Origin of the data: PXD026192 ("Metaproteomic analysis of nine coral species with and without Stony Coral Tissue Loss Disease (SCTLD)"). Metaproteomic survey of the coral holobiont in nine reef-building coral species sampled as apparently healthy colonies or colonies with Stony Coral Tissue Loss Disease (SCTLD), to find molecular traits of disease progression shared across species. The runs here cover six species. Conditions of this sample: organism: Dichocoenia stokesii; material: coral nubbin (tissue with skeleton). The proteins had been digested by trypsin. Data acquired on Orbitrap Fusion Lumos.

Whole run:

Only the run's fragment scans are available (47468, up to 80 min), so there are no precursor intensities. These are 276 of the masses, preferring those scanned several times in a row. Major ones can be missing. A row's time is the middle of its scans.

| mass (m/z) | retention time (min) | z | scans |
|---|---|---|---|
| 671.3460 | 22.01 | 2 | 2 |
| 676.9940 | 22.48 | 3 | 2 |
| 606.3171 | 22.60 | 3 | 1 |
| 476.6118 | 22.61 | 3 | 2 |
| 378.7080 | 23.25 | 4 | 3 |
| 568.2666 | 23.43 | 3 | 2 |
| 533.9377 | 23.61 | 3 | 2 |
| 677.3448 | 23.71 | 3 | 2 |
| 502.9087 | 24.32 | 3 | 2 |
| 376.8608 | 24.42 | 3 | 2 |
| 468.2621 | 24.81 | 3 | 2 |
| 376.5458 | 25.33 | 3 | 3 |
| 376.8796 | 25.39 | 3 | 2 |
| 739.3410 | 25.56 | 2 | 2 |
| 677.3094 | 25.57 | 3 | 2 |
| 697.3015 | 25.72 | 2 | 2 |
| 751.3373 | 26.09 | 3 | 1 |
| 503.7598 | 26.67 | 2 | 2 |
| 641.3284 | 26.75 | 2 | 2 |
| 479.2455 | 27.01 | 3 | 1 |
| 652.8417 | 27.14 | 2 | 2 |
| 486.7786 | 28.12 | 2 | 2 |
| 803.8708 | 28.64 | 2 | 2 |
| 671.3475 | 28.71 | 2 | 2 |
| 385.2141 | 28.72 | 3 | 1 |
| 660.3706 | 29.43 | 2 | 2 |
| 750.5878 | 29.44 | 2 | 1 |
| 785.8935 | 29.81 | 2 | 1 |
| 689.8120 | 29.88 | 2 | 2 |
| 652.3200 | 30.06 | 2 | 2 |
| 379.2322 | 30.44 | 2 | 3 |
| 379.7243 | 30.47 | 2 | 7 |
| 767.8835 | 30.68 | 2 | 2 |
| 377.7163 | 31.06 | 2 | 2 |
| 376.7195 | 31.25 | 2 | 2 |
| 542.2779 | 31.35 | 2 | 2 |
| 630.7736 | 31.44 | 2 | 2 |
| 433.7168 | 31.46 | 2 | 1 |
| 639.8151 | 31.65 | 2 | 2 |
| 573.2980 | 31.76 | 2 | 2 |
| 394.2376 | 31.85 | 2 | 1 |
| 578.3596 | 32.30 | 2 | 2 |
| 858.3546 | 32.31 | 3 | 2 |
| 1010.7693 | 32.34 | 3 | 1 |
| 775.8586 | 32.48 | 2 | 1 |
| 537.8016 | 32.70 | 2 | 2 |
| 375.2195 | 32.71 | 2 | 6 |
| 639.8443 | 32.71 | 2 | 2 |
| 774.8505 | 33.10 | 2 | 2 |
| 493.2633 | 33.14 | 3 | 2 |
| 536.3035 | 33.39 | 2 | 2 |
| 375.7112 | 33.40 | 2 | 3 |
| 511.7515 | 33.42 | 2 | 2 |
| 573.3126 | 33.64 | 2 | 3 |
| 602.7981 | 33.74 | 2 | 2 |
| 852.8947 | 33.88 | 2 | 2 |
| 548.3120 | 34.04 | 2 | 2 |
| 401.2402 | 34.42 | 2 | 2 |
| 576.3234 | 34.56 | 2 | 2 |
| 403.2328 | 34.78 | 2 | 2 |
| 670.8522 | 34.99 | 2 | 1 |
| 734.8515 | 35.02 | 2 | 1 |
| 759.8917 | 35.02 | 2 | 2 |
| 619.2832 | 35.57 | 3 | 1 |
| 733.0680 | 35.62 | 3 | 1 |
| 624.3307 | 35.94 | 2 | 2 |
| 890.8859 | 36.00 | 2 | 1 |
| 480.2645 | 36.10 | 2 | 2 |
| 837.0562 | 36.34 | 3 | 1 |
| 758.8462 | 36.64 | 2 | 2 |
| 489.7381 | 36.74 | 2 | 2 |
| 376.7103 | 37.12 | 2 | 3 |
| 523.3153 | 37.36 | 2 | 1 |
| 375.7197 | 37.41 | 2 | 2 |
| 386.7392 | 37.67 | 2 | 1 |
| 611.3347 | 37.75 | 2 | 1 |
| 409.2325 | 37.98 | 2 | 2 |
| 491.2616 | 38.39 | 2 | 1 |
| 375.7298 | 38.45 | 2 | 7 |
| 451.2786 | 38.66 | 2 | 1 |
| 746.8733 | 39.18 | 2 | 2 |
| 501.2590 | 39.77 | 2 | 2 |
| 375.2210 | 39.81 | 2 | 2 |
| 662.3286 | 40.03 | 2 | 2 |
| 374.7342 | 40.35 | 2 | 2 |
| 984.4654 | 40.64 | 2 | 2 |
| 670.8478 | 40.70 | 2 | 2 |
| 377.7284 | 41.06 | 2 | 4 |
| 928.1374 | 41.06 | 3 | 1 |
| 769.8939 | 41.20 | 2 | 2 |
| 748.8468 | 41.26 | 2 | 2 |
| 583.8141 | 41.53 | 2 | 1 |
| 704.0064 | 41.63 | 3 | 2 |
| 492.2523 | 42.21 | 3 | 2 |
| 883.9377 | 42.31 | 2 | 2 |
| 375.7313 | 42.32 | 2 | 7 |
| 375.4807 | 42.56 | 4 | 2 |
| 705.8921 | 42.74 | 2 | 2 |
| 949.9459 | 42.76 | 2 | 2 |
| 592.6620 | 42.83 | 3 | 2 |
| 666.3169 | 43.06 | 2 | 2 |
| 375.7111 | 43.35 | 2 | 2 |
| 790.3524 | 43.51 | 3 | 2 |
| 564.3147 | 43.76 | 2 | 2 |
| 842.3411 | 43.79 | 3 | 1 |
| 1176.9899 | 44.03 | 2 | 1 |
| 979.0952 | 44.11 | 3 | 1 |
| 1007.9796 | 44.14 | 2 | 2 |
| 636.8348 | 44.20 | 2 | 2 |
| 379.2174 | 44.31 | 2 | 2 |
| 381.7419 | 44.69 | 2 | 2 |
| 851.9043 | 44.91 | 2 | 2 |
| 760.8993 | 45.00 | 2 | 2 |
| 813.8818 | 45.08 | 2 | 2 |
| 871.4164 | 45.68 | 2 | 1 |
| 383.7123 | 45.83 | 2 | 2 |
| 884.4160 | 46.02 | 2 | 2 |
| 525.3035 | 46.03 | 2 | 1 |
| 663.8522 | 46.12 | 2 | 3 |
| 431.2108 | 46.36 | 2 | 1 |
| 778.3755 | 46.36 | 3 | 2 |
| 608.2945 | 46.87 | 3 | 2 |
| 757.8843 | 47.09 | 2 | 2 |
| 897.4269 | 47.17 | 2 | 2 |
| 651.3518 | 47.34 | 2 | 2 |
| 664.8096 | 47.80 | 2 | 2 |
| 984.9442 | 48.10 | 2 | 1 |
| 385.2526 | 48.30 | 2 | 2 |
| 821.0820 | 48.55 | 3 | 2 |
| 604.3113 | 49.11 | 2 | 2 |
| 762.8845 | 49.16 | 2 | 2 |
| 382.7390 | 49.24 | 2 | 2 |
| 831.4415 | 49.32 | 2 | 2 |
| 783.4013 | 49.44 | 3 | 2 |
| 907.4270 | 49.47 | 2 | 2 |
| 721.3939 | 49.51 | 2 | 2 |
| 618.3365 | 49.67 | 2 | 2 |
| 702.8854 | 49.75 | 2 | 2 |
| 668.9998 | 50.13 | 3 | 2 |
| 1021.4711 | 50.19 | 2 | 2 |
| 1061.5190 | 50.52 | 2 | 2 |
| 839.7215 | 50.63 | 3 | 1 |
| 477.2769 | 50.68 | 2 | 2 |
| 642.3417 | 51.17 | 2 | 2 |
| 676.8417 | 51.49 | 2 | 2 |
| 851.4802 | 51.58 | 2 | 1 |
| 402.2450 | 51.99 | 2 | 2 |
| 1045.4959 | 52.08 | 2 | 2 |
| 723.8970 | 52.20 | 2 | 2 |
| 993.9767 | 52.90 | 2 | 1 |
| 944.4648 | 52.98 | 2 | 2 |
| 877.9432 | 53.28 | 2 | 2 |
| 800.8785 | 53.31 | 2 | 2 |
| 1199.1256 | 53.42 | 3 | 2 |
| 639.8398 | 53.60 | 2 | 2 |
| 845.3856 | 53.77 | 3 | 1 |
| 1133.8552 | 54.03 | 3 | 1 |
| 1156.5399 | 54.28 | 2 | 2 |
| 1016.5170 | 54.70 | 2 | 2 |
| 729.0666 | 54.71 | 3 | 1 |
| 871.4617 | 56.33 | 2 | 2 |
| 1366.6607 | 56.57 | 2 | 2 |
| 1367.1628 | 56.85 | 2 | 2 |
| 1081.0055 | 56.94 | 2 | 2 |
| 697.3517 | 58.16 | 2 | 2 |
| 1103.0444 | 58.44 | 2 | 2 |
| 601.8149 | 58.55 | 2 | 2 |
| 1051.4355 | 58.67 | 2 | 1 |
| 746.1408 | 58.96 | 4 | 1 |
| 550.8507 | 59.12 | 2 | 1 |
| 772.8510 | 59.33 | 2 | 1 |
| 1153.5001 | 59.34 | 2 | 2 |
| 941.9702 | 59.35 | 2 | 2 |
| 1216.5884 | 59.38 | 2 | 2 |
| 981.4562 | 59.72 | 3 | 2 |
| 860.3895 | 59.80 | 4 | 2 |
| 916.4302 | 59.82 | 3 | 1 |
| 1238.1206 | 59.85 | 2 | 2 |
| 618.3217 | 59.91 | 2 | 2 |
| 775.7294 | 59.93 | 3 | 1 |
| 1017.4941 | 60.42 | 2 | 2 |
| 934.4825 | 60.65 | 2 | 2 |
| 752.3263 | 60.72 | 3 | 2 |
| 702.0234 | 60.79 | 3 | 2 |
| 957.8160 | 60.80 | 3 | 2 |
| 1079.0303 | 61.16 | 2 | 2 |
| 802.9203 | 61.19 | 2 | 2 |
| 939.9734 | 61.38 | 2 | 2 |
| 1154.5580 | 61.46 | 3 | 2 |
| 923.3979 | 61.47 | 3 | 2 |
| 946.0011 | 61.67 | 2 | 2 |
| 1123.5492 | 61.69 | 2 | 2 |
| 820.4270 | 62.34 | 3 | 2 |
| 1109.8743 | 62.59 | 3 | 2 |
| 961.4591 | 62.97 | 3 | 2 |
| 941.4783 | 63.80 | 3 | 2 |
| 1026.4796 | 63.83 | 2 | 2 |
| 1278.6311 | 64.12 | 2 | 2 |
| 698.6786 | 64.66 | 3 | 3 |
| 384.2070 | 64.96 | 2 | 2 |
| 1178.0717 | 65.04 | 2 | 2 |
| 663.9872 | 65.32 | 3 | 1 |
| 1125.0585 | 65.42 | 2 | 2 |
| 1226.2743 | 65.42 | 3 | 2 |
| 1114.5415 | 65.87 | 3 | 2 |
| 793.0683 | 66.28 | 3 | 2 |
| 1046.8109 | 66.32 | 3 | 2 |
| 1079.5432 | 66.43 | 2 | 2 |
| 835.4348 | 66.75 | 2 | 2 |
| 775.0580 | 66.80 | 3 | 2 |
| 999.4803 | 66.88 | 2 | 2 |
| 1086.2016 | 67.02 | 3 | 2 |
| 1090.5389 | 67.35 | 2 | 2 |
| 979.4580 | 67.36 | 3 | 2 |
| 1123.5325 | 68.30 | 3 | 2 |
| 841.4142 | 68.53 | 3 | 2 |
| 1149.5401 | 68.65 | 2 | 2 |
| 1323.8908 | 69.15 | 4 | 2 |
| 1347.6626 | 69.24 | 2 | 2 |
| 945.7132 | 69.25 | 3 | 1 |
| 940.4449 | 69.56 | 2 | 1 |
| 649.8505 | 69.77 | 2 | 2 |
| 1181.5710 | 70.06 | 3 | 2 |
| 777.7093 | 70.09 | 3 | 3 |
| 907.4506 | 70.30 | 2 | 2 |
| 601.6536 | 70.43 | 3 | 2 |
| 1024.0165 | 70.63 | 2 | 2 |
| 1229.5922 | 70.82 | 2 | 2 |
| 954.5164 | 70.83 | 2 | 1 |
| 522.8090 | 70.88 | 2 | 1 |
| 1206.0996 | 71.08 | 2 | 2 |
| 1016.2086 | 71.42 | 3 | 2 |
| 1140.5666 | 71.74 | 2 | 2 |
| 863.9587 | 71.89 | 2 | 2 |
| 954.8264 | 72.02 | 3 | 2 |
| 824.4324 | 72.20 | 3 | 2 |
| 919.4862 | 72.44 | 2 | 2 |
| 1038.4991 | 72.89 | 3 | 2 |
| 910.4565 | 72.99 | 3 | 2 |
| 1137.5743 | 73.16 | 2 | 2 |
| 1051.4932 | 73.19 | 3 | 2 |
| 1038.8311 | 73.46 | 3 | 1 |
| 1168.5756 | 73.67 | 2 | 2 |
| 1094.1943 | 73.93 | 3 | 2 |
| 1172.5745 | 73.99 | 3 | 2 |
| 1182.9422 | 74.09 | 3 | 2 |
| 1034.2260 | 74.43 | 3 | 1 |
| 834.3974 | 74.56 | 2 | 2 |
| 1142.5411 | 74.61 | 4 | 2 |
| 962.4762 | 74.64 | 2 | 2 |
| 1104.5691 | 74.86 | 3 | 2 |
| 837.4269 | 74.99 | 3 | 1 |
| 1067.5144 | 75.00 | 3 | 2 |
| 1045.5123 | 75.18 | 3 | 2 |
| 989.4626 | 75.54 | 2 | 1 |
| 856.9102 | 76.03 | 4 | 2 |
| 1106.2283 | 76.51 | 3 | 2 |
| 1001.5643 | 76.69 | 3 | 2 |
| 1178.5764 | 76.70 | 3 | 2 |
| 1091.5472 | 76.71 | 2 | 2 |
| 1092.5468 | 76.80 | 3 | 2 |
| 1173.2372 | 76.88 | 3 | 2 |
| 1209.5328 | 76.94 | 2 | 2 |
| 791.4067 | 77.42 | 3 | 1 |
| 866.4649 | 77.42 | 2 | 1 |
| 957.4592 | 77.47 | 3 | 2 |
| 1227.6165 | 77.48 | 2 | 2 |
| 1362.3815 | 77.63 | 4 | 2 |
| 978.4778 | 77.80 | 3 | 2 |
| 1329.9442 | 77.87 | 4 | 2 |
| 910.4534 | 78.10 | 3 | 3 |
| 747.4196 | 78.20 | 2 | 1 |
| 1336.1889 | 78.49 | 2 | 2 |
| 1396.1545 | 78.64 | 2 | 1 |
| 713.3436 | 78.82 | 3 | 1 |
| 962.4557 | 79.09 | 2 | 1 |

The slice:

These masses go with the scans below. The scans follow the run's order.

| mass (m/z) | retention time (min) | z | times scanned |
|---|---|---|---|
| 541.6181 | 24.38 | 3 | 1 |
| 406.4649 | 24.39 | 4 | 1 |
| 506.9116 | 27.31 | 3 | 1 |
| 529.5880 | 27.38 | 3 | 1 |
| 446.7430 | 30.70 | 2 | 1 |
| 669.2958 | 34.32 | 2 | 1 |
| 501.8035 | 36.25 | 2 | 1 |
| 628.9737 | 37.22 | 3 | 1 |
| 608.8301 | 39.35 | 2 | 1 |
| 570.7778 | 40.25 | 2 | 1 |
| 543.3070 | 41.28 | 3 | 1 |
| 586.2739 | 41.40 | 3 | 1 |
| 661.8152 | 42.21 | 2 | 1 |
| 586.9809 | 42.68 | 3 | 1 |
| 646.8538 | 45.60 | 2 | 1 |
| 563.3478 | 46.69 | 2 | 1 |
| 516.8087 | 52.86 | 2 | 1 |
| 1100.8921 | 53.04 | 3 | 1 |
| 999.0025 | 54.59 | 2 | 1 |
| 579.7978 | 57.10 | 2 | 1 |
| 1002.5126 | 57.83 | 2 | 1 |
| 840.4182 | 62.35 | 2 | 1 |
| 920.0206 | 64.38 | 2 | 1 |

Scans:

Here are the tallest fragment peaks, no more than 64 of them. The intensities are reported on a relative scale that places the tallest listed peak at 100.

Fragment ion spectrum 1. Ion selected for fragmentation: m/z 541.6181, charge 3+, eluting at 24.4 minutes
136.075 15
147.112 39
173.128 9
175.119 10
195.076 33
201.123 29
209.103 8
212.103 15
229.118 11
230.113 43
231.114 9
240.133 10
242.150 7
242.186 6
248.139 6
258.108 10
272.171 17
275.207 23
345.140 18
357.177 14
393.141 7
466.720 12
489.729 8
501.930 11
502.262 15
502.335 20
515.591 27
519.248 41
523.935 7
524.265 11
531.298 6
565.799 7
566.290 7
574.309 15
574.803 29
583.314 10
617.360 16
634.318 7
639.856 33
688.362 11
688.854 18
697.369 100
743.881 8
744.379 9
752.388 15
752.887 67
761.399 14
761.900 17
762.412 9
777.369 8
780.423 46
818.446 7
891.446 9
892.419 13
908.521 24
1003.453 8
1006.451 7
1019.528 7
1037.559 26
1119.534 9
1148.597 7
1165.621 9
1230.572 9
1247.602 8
Peak labels:
y1+ 147.112
y2+ 275.207
y4+ 502.335
y5+ 617.360
y6+ 780.423
y7+ 908.521
y8+ 1037.559
y9+ 1165.621
y9++ 583.314
y10++ 639.856
y11++ 697.369
y12++ 761.399
b2+ 230.113
b3+ 345.140
y6-H2O+ 762.412
y9-NH3+ 1148.597
y9-H2O++ 574.309
y9-NH3++ 574.803
y11-H2O++ 688.362
y11-NH3++ 688.854
y12-H2O++ 752.388
y12-NH3++ 752.887
b2-H2O+ 212.103
internal-DL-CO 201.123
internal-DL 229.118
internal-LQ 242.150
internal-LK 242.186
internal-QE 258.108
internal-QDL 357.177
internal-YDN 393.141
imm(Y) 136.075
y12++ isotope 761.900
Peptide candidates:
1. TQDLQEKYDNLKK [confident]

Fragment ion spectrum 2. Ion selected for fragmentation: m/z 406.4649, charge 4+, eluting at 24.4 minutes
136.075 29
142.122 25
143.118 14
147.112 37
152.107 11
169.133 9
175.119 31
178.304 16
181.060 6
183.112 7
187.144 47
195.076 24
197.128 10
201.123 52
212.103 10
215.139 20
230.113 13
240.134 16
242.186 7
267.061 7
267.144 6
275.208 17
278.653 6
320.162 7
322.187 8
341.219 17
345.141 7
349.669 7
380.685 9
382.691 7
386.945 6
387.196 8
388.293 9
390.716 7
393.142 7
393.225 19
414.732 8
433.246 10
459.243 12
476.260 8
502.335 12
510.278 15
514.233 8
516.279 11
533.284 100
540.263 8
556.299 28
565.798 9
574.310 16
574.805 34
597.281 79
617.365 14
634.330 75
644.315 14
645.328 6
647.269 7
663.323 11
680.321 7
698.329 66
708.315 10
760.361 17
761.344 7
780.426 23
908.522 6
The same neutral mass as scan 1, in a different charge state and at about the same time. Recurring here: that scan's b2+, b3+, y1+, y2+, y4+, y5+, y6+ and y7+.
Peak labels:
y1+ 147.112
y2+ 275.208
y3+ 388.293
y4+ 502.335
y5+ 617.365
y6+ 780.426
y6++ 390.716
y7+ 908.522
b2+ 230.113
b3+ 345.141
y8-H2O++ 510.278
y9-H2O++ 574.310
y9-NH3++ 574.805
b2-H2O+ 212.103
internal-YDN 393.142
imm(Y) 136.075
Peptide candidates:
1. TQDLQEKYDNLKK [confident]

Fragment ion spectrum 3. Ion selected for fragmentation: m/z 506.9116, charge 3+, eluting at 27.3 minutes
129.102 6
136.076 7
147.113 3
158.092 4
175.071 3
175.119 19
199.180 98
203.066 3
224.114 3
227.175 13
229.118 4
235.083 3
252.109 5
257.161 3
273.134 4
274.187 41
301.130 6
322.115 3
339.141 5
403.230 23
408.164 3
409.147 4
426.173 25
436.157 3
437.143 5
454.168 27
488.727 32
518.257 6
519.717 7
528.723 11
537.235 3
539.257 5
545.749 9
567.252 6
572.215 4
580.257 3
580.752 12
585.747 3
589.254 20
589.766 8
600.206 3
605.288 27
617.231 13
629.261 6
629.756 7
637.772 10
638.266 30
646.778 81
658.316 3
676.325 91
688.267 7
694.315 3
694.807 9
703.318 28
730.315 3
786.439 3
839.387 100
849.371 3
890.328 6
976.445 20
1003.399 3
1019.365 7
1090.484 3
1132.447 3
Peak labels: no assignments
Peptide candidates: unidentified

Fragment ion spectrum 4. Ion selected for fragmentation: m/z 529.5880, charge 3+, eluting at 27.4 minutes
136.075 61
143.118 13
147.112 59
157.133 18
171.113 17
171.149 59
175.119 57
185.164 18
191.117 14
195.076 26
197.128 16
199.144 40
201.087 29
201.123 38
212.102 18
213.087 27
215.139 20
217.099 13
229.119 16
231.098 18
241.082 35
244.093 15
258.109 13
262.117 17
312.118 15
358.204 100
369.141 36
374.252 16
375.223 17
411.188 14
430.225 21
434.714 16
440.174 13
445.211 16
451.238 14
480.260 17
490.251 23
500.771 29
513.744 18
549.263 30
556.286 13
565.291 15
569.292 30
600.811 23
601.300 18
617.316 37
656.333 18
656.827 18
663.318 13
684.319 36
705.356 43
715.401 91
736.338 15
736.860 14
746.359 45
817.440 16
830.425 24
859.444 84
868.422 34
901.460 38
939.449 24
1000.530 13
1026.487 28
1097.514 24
Peak labels:
y1+ 175.119
y3+ 374.252
y6+ 705.356
y7+ 868.422
y7++ 434.714
y8+ 939.449
y9+ 1026.487
y9++ 513.744
y10+ 1097.514
y10++ 549.263
y12++ 663.318
b2+ 262.117
y5-NH3+ 601.300
imm(Y) 136.075
Peptide candidates:
1. FNEVASAYSEDKAR [confident]

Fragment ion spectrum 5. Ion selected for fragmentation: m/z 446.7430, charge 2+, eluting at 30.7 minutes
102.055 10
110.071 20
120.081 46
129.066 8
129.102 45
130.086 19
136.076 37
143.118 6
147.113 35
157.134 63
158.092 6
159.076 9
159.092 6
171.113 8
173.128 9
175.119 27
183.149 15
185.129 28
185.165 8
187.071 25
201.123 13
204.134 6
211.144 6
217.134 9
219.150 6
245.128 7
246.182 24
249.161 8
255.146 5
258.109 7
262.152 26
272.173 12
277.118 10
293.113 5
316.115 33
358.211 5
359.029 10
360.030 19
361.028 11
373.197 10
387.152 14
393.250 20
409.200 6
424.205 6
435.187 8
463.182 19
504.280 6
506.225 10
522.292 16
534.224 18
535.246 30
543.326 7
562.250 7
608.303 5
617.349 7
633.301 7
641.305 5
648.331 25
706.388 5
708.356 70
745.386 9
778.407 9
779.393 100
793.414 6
Peak labels:
y1+ 147.113
y2+ 246.182
y3+ 393.250
y4+ 522.292
y6+ 708.356
y7+ 779.393
b2+ 185.129
y1-H2O+ 129.102
y1-NH3+ 130.086
y4-H2O+ 504.280
a2+ 157.134
internal-AGE 258.109
internal-GEE 316.115
internal-AGEE 387.152
internal-GEEF 463.182
imm(E) 102.055
imm(F) 120.081
Peptide candidates:
1. IAGEEFVK [confident]

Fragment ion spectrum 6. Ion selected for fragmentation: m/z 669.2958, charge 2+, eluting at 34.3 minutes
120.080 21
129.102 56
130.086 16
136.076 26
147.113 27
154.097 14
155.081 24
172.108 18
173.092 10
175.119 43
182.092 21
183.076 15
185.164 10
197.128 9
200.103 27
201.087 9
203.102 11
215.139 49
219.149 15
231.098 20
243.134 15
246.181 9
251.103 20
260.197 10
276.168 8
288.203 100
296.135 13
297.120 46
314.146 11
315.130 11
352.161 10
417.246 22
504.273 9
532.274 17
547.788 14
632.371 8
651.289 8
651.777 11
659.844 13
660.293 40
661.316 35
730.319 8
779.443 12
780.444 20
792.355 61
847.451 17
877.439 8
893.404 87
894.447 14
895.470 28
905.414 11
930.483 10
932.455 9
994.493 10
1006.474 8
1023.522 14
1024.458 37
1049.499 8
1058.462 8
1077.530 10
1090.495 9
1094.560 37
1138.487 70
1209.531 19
Peak labels:
y1+ 175.119
y2+ 288.203
y3+ 417.246
y4+ 532.274
y5+ 661.316
y6+ 792.355
y7+ 893.404
y9+ 1138.487
y10+ 1209.531
b2+ 200.103
b3+ 314.146
b2-H2O+ 182.092
b2-NH3+ 183.076
b3-H2O+ 296.135
b3-NH3+ 297.120
a2+ 172.108
precursor-H2O++ 660.293
internal-EL-CO 215.139
internal-EL 243.134
Peptide candidates:
1. QANMTMEDELR [confident]

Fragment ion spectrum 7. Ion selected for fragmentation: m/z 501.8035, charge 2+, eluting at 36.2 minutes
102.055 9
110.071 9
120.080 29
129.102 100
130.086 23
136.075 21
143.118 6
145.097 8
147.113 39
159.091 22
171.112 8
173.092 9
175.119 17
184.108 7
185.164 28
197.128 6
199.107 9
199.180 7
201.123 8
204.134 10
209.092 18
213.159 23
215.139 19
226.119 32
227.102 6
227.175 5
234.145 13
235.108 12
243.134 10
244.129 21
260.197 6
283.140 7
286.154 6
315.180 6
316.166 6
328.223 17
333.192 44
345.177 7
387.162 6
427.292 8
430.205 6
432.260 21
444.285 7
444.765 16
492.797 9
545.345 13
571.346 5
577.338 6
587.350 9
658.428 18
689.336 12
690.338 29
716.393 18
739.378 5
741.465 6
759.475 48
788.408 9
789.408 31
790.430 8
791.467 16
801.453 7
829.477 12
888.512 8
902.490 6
Peak labels:
y1+ 175.119
y3+ 333.192
y4+ 432.260
y5+ 545.345
y6+ 658.428
b3+ 345.177
b5+ 571.346
b7+ 741.465
y3-H2O+ 315.180
y3-NH3+ 316.166
b2-NH3+ 199.107
precursor-H2O++ 492.797
imm(E) 102.055
Peptide candidates:
1. KSEILVASR [confident]

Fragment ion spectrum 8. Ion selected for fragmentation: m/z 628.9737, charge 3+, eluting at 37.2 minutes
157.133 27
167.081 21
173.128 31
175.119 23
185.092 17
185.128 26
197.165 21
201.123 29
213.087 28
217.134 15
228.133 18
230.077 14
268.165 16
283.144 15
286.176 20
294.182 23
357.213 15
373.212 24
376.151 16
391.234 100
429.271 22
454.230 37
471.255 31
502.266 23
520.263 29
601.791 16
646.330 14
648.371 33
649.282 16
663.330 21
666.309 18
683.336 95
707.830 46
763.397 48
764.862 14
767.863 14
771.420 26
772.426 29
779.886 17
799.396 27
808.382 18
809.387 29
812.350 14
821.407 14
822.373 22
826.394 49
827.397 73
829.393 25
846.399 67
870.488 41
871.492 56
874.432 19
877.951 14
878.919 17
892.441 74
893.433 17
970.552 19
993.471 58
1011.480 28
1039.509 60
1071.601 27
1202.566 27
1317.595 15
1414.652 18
Peak labels:
y2+ 294.182
y3+ 391.234
y5+ 648.371
y6+ 763.397
y7+ 892.441
y8+ 1039.509
y8++ 520.263
y9+ 1202.566
y9++ 601.791
y10+ 1317.595
y11+ 1414.652
y11++ 707.830
y13++ 822.373
b3+ 357.213
b4+ 471.255
b6+ 683.336
b7+ 846.399
b8+ 993.471
y4-H2O+ 502.266
y7-H2O+ 874.432
b4-NH3+ 454.230
b6-NH3+ 666.309
internal-PD-CO 185.092
internal-PD 213.087
internal-DN 230.077
internal-PDY 376.151
Peptide candidates:
1. KIDNPDYFEDKEPFK [confident]

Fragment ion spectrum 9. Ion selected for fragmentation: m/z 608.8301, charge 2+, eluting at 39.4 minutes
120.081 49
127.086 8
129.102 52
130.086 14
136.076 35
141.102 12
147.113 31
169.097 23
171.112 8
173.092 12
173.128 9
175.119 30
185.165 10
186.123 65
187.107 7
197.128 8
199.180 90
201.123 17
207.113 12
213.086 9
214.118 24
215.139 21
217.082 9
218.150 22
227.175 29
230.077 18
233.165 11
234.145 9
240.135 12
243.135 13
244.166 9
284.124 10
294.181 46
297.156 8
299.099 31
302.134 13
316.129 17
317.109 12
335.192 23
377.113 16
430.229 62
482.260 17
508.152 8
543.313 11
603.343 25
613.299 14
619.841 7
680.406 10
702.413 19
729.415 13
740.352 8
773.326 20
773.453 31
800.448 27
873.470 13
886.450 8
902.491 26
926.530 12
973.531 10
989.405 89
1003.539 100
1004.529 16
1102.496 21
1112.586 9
Peak labels:
y1+ 175.119
y5+ 603.343
y6+ 702.413
y7+ 773.453
y8+ 902.491
y9+ 1003.539
b2+ 214.118
b3-H2O+ 297.156
a2+ 186.123
internal-TEA-H2O 284.124
internal-TEA 302.134
Peptide candidates:
1. NVTEAVSLVER [confident]

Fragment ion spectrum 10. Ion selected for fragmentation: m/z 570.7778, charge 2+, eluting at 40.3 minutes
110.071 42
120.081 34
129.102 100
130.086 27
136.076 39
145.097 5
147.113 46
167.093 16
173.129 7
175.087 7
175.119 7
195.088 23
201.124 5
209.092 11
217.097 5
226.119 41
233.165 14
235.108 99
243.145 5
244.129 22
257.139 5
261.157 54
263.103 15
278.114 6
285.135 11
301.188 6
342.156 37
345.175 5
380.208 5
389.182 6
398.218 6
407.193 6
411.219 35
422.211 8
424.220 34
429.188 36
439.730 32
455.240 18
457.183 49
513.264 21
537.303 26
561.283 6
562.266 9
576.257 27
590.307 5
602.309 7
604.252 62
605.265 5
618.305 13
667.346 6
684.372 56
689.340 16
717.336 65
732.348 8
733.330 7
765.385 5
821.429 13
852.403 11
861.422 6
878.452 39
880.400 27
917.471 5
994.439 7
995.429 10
Peak labels:
y1+ 147.113
y2+ 261.157
y3+ 424.220
y4+ 537.303
y5+ 684.372
y6+ 821.429
y6++ 411.219
y7+ 878.452
y7++ 439.730
y8++ 513.264
b2+ 263.103
b4+ 457.183
b5+ 604.252
b6+ 717.336
b7+ 880.400
b8+ 994.439
y1-H2O+ 129.102
y1-NH3+ 130.086
y2-H2O+ 243.145
y2-NH3+ 244.129
y3-NH3+ 407.193
y5-NH3+ 667.346
y7-NH3+ 861.422
a2+ 235.108
a4+ 429.188
a5+ 576.257
a6+ 689.340
a7+ 852.403
precursor-NH3++ 562.266
internal-GH-CO 167.093
internal-GH 195.088
internal-HF-CO 257.139
internal-YN 278.114
internal-HF 285.135
internal-FGH 342.156
internal-HFL 398.218
internal-GHFL 455.240
internal-HFLY 561.283
imm(H) 110.071
imm(F) 120.081
imm(Y) 136.076
Peptide candidates:
1. DFGHFLYNK [confident]

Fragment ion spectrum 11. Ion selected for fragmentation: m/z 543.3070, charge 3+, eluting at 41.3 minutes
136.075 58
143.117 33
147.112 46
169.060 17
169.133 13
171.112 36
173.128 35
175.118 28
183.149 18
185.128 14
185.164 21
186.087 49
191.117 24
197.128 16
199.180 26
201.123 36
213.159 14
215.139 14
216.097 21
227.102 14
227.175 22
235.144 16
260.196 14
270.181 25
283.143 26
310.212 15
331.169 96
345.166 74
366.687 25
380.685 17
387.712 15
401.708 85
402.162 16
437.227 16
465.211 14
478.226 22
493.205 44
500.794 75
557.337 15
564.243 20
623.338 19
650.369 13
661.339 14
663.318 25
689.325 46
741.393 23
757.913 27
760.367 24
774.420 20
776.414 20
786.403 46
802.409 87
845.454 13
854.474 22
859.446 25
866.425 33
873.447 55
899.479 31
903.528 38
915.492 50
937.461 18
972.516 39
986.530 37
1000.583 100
Peak labels:
y1+ 147.112
y2+ 260.196
y8+ 903.528
y9+ 1000.583
y9++ 500.794
y10++ 557.337
y12++ 650.369
y14++ 757.913
b2+ 201.123
a2+ 173.128
internal-SQAD 402.162
Peptide candidates:
1. LSQADLPPKDVGFIK [confident]

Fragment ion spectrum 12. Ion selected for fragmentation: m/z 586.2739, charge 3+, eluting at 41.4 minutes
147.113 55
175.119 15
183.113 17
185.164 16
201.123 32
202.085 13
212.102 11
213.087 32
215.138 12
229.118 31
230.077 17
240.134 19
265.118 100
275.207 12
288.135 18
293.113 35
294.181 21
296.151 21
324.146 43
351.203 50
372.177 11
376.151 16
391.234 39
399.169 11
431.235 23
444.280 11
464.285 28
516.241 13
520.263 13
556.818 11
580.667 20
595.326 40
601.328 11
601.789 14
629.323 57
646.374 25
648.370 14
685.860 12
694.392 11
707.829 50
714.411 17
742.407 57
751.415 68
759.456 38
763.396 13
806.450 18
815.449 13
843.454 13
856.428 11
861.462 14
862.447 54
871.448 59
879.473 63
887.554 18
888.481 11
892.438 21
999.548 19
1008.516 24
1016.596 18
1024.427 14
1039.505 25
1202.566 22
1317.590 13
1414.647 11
Compared with scan 8, this peptide measures about 128.10 Da lighter. Shared peaks include that scan's y6+, y7+, y8+, y9+, y9++, y10+, y11+ and y11++. Moved by the same mass: scan 8's b3+ to 229.118 (b2+ here).
Peak labels:
y1+ 147.113
y2+ 294.181
y3+ 391.234
y5+ 648.370
y6+ 763.396
y7+ 892.438
y8+ 1039.505
y9+ 1202.566
y9++ 601.789
y10+ 1317.590
y11+ 1414.647
y11++ 707.829
b2+ 229.118
a2+ 201.123
internal-PDY 376.151
Peptide candidates:
1. IDNPDYFEDKEPFK [confident]

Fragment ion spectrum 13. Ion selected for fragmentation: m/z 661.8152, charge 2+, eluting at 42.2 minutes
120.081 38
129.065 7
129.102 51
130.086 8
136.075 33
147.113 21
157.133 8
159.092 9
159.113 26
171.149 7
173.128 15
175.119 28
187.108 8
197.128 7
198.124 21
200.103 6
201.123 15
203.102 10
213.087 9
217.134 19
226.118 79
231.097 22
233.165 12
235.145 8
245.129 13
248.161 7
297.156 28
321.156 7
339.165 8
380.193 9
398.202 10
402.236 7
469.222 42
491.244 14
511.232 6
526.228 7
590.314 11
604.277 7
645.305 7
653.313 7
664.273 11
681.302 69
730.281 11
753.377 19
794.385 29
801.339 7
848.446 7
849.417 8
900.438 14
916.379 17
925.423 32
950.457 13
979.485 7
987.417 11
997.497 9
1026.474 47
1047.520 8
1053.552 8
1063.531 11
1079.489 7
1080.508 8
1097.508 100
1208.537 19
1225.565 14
Peak labels:
y1+ 175.119
y3+ 469.222
y5+ 681.302
y6+ 794.385
y7+ 925.423
y8+ 1026.474
y9+ 1097.508
y10+ 1225.565
b2+ 226.118
b3+ 297.156
b4+ 398.202
y2-NH3+ 321.156
y5-NH3+ 664.273
y10-NH3+ 1208.537
y10-H2O++ 604.277
b4-H2O+ 380.193
b5-H2O+ 511.232
a2+ 198.124
internal-QA 200.103
internal-PD 213.087
imm(Y) 136.075
Peptide candidates:
1. PQATMLPDMYR [confident]

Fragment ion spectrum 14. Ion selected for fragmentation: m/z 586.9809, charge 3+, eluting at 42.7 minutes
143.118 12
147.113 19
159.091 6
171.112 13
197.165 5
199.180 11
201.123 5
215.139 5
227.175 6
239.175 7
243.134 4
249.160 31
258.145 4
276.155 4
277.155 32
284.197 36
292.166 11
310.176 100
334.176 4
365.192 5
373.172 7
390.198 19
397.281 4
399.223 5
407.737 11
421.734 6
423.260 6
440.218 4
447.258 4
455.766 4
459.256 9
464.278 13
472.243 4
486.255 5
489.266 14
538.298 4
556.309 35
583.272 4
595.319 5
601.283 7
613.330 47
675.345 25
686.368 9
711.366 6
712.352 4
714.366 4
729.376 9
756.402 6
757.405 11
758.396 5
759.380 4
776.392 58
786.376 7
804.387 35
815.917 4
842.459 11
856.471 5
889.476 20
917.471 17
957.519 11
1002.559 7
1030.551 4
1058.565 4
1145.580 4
Peak labels: no assignments
Peptide candidates: unknown

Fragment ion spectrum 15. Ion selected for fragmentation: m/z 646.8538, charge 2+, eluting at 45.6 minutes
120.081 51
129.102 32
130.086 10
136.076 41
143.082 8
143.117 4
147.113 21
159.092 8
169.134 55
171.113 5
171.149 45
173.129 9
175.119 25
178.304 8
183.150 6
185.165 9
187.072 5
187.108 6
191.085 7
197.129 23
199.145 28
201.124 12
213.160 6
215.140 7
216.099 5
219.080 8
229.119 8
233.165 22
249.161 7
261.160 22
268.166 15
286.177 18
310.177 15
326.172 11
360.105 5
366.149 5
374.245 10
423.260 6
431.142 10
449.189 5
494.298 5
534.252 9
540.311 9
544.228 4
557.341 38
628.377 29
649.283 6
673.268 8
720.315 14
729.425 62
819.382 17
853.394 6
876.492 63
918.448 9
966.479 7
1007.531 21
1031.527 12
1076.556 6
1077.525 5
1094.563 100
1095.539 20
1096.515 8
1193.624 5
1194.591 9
Peak labels:
y1+ 175.119
y5+ 557.341
y6+ 628.377
y7+ 729.425
y8+ 876.492
y9+ 1007.531
y10+ 1094.563
y11+ 1193.624
b2+ 199.145
b3+ 286.177
y5-NH3+ 540.311
y10-H2O+ 1076.556
y10-NH3+ 1077.525
b3-H2O+ 268.166
a2+ 171.149
internal-VS 187.108
internal-SM-CO 191.085
internal-SM 219.080
internal-SMF 366.149
imm(F) 120.081
Peptide candidates:
1. VVSMFTAPTAIR [confident]

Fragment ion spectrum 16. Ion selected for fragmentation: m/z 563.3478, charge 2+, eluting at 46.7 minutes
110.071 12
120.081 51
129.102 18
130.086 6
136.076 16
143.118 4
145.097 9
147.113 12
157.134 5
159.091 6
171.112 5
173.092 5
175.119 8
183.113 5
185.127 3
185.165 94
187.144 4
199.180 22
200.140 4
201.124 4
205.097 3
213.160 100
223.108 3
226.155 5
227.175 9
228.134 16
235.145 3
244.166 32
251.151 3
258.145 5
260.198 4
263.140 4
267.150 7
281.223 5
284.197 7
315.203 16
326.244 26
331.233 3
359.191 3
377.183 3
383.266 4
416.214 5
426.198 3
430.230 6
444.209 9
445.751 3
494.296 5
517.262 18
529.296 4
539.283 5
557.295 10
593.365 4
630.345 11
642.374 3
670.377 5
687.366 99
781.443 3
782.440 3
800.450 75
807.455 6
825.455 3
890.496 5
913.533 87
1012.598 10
Peak labels:
y1+ 147.113
y2+ 244.166
y3+ 315.203
y4+ 430.230
y5+ 517.262
y6+ 630.345
y7+ 687.366
y8+ 800.450
y9+ 913.533
y10+ 1012.598
b2+ 213.160
b3+ 326.244
y1-H2O+ 129.102
y1-NH3+ 130.086
y2-H2O+ 226.155
y8-H2O+ 782.440
a2+ 185.165
internal-LG-CO 143.118
internal-LG 171.112
internal-IS-H2O 183.113
internal-IL-CO 199.180
internal-IS 201.124
internal-IL 227.175
internal-GIS 258.145
internal-ILG 284.197
internal-VILG 383.266
Peptide candidates:
1. IVILGISN(deam)APK [confident]

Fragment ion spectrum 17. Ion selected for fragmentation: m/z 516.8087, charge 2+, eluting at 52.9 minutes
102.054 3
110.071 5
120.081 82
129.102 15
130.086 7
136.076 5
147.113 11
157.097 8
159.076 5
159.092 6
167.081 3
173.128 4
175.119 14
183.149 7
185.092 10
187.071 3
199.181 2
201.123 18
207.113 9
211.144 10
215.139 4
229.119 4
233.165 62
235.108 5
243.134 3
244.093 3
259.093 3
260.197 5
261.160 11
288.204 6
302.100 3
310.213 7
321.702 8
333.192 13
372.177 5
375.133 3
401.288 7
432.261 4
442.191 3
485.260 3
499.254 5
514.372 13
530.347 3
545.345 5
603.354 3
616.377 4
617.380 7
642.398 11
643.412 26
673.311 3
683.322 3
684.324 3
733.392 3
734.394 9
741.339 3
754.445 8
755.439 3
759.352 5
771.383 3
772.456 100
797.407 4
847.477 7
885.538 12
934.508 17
Peak labels:
y1+ 175.119
y2+ 288.204
y3+ 401.288
y4+ 514.372
y5+ 643.412
y6+ 772.456
y7+ 885.538
b2+ 261.160
y6-H2O+ 754.445
a2+ 233.165
internal-IE-CO 215.139
internal-IE 243.134
internal-EE 259.093
internal-IEE 372.177
internal-IEEL 485.260
imm(E) 102.054
imm(F) 120.081
Peptide candidates:
1. FIEELLIR [confident]

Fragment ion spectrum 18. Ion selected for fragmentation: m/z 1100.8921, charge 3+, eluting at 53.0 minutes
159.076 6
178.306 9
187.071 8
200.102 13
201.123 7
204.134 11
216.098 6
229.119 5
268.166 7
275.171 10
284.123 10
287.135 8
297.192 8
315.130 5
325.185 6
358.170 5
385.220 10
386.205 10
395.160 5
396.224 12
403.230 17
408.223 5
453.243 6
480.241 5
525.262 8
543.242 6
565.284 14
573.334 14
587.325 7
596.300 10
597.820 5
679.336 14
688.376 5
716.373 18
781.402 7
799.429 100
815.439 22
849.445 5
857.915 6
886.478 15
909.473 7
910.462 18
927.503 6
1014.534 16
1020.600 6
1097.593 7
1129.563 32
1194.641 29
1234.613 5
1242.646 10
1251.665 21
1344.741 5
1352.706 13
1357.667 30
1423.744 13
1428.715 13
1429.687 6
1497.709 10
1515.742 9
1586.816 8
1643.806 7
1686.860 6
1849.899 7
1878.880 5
Peak labels: no assignments
Peptide candidates: no peptide assigned

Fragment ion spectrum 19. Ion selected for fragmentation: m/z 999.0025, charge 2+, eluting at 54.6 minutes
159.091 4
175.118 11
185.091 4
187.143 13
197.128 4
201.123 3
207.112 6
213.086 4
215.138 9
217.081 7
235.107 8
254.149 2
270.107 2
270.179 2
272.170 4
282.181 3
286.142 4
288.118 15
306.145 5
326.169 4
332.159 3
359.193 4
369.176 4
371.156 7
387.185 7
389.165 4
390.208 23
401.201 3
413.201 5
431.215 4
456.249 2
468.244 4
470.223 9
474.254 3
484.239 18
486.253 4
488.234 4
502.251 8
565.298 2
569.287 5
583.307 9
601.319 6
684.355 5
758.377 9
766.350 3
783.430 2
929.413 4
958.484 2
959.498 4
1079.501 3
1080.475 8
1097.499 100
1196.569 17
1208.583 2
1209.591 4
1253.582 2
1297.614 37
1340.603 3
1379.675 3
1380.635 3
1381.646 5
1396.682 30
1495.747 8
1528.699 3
Peak labels:
y1+ 175.118
y3+ 390.208
y6+ 766.350
y7+ 929.413
y9+ 1097.499
y10+ 1196.569
y11+ 1297.614
y12+ 1396.682
y13+ 1495.747
b2+ 215.138
b4+ 431.215
b5+ 502.251
b6+ 601.319
y9-H2O+ 1079.501
y9-NH3+ 1080.475
b2-H2O+ 197.128
b4-H2O+ 413.201
b5-H2O+ 484.239
b6-H2O+ 583.307
b8-H2O+ 783.430
a2+ 187.143
a5+ 474.254
internal-VT 201.123
internal-AY-CO 207.112
internal-TD 217.081
internal-AY 235.107
internal-TDA-H2O 270.107
internal-AVV 270.179
internal-DAV 286.142
internal-TDA 288.118
internal-PAY 332.159
internal-TDAV 387.185
internal-ITDA 401.201
Peptide candidates:
1. TITDAVVTVPAYFNDSQR [confident]

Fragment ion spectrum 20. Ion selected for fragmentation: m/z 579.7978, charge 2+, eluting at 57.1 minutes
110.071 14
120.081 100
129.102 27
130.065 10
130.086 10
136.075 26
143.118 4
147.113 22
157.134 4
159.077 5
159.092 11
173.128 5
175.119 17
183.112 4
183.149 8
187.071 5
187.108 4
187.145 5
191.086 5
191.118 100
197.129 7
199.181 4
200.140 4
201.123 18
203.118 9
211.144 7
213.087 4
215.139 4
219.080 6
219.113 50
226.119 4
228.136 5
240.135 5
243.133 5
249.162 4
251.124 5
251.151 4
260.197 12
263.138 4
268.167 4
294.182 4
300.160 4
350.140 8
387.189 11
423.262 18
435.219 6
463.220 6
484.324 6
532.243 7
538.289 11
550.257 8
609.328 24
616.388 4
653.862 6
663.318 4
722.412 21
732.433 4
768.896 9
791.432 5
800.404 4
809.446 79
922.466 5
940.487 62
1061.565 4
Peak labels:
y1+ 147.113
y2+ 260.197
y3+ 423.262
y4+ 538.289
y5+ 609.328
y6+ 722.412
y7+ 809.446
y8+ 940.487
b2+ 219.113
y1-H2O+ 129.102
y1-NH3+ 130.086
y7-H2O+ 791.432
y8-H2O+ 922.466
a2+ 191.118
internal-AD-CO 159.077
internal-SL-CO 173.128
internal-SL-H2O 183.112
internal-AD 187.071
internal-MS-CO 191.086
internal-SL 201.123
internal-MS 219.080
internal-SLAD 387.189
internal-LADY 463.220
imm(F) 120.081
imm(Y) 136.075
Peptide candidates:
1. AFMSLADYLK [confident]

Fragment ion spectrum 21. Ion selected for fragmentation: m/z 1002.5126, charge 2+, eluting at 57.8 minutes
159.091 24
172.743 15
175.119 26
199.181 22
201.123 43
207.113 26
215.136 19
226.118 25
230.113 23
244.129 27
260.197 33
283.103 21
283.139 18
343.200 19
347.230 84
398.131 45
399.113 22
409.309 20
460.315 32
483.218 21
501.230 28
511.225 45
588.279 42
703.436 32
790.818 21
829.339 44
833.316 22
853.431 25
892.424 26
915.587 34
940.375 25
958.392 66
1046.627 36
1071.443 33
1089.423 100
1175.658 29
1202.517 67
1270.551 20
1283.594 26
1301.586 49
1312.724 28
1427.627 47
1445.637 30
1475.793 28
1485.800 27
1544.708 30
Peak labels:
y2+ 260.197
y3+ 347.230
y4+ 460.315
y7+ 703.436
y9+ 915.587
y10+ 1046.627
y12+ 1312.724
y13+ 1475.793
b8+ 958.392
b9+ 1089.423
b10+ 1202.517
b11+ 1301.586
b13+ 1445.637
b14+ 1544.708
b3-H2O+ 283.103
b4-H2O+ 398.131
b4-NH3+ 399.113
b8-H2O+ 940.375
b13-H2O+ 1427.627
internal-IS 201.123
internal-VSG-H2O 226.118
internal-VSG 244.129
internal-VSGV 343.200
Peptide candidates:
1. EGNDLYHEMIVSGVISLK [confident]

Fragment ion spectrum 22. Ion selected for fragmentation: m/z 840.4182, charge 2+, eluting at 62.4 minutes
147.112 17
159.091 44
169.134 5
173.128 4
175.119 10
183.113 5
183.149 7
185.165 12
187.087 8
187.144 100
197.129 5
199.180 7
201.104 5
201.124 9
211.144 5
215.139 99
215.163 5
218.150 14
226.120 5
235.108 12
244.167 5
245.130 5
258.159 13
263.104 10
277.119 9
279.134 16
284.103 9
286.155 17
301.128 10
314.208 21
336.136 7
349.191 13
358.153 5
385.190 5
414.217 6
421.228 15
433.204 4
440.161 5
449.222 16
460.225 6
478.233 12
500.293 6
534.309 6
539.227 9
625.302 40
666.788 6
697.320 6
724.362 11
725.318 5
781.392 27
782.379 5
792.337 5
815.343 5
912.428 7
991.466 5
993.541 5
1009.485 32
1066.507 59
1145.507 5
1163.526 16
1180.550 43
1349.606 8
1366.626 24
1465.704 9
Peak labels:
y1+ 147.112
y2+ 218.150
y3+ 349.191
y4+ 478.233
y5+ 625.302
y7+ 781.392
y8+ 912.428
y9+ 1009.485
y10+ 1066.507
y11+ 1180.550
y12+ 1366.626
y13+ 1465.704
b2+ 215.139
b3+ 314.208
y2-NH3+ 201.124
y4-H2O+ 460.225
y9-H2O+ 991.466
y11-NH3+ 1163.526
y12-NH3+ 1349.606
b2-H2O+ 197.129
a2+ 187.144
internal-VW-CO 258.159
internal-FE 277.119
internal-VW 286.155
internal-WN 301.128
internal-WNG 358.153
internal-PMGV 385.190
imm(W) 159.091
Peptide candidates:
1. TIVWNGPMGVFEMAK [confident]

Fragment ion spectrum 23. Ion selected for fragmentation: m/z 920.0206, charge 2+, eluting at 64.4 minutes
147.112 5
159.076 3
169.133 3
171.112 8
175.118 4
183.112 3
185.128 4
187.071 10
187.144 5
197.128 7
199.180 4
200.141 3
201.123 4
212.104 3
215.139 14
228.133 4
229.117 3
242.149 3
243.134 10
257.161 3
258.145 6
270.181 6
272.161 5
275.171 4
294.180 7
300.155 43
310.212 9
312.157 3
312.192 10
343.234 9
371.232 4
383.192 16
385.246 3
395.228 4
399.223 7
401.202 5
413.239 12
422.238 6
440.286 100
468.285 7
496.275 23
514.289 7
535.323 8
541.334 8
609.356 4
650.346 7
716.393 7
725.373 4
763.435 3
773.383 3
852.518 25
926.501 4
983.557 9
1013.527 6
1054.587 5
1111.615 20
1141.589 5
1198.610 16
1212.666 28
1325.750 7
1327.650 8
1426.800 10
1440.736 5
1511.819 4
Peak labels:
y1+ 147.112
y3+ 343.234
y4+ 440.286
y5+ 541.334
y8+ 852.518
y9+ 983.557
y10+ 1054.587
y11+ 1111.615
y12+ 1212.666
y13+ 1325.750
y14+ 1426.800
b2+ 187.071
b3+ 300.155
b4+ 413.239
b5+ 514.289
b4-H2O+ 395.228
b5-H2O+ 496.275
b6-H2O+ 609.356
a2+ 159.076
a3+ 272.161
a4+ 385.246
internal-PV-CO 169.133
internal-AI 185.128
internal-LT-CO 187.144
internal-PV 197.128
internal-LT 215.139
internal-PPV 294.180
internal-PTL 312.192
Peptide candidates:
1. DAILTITGAMPTLTPPVK [confident]

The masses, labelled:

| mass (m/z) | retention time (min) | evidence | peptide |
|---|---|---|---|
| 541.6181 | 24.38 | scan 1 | TQDLQEKYDNLKK |
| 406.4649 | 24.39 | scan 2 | TQDLQEKYDNLKK |
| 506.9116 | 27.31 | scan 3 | unknown |
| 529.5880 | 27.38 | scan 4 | FNEVASAYSEDKAR |
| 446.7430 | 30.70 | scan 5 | IAGEEFVK |
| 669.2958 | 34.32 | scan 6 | QANMTMEDELR |
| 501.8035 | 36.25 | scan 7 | KSEILVASR |
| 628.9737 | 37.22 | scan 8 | KIDNPDYFEDKEPFK |
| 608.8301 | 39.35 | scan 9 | NVTEAVSLVER |
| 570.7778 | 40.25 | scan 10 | DFGHFLYNK |
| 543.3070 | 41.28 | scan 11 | LSQADLPPKDVGFIK |
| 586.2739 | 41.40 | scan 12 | IDNPDYFEDKEPFK |
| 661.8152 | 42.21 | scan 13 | PQATMLPDMYR |
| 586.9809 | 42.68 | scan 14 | unknown |
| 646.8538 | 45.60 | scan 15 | VVSMFTAPTAIR |
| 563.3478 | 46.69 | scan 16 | IVILGISN(deam)APK |
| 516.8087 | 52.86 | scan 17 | FIEELLIR |
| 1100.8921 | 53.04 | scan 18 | unknown |
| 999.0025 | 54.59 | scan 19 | TITDAVVTVPAYFNDSQR |
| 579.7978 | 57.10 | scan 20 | AFMSLADYLK |
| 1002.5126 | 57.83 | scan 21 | EGNDLYHEMIVSGVISLK |
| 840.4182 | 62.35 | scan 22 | TIVWNGPMGVFEMAK |
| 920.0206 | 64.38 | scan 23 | DAILTITGAMPTLTPPVK |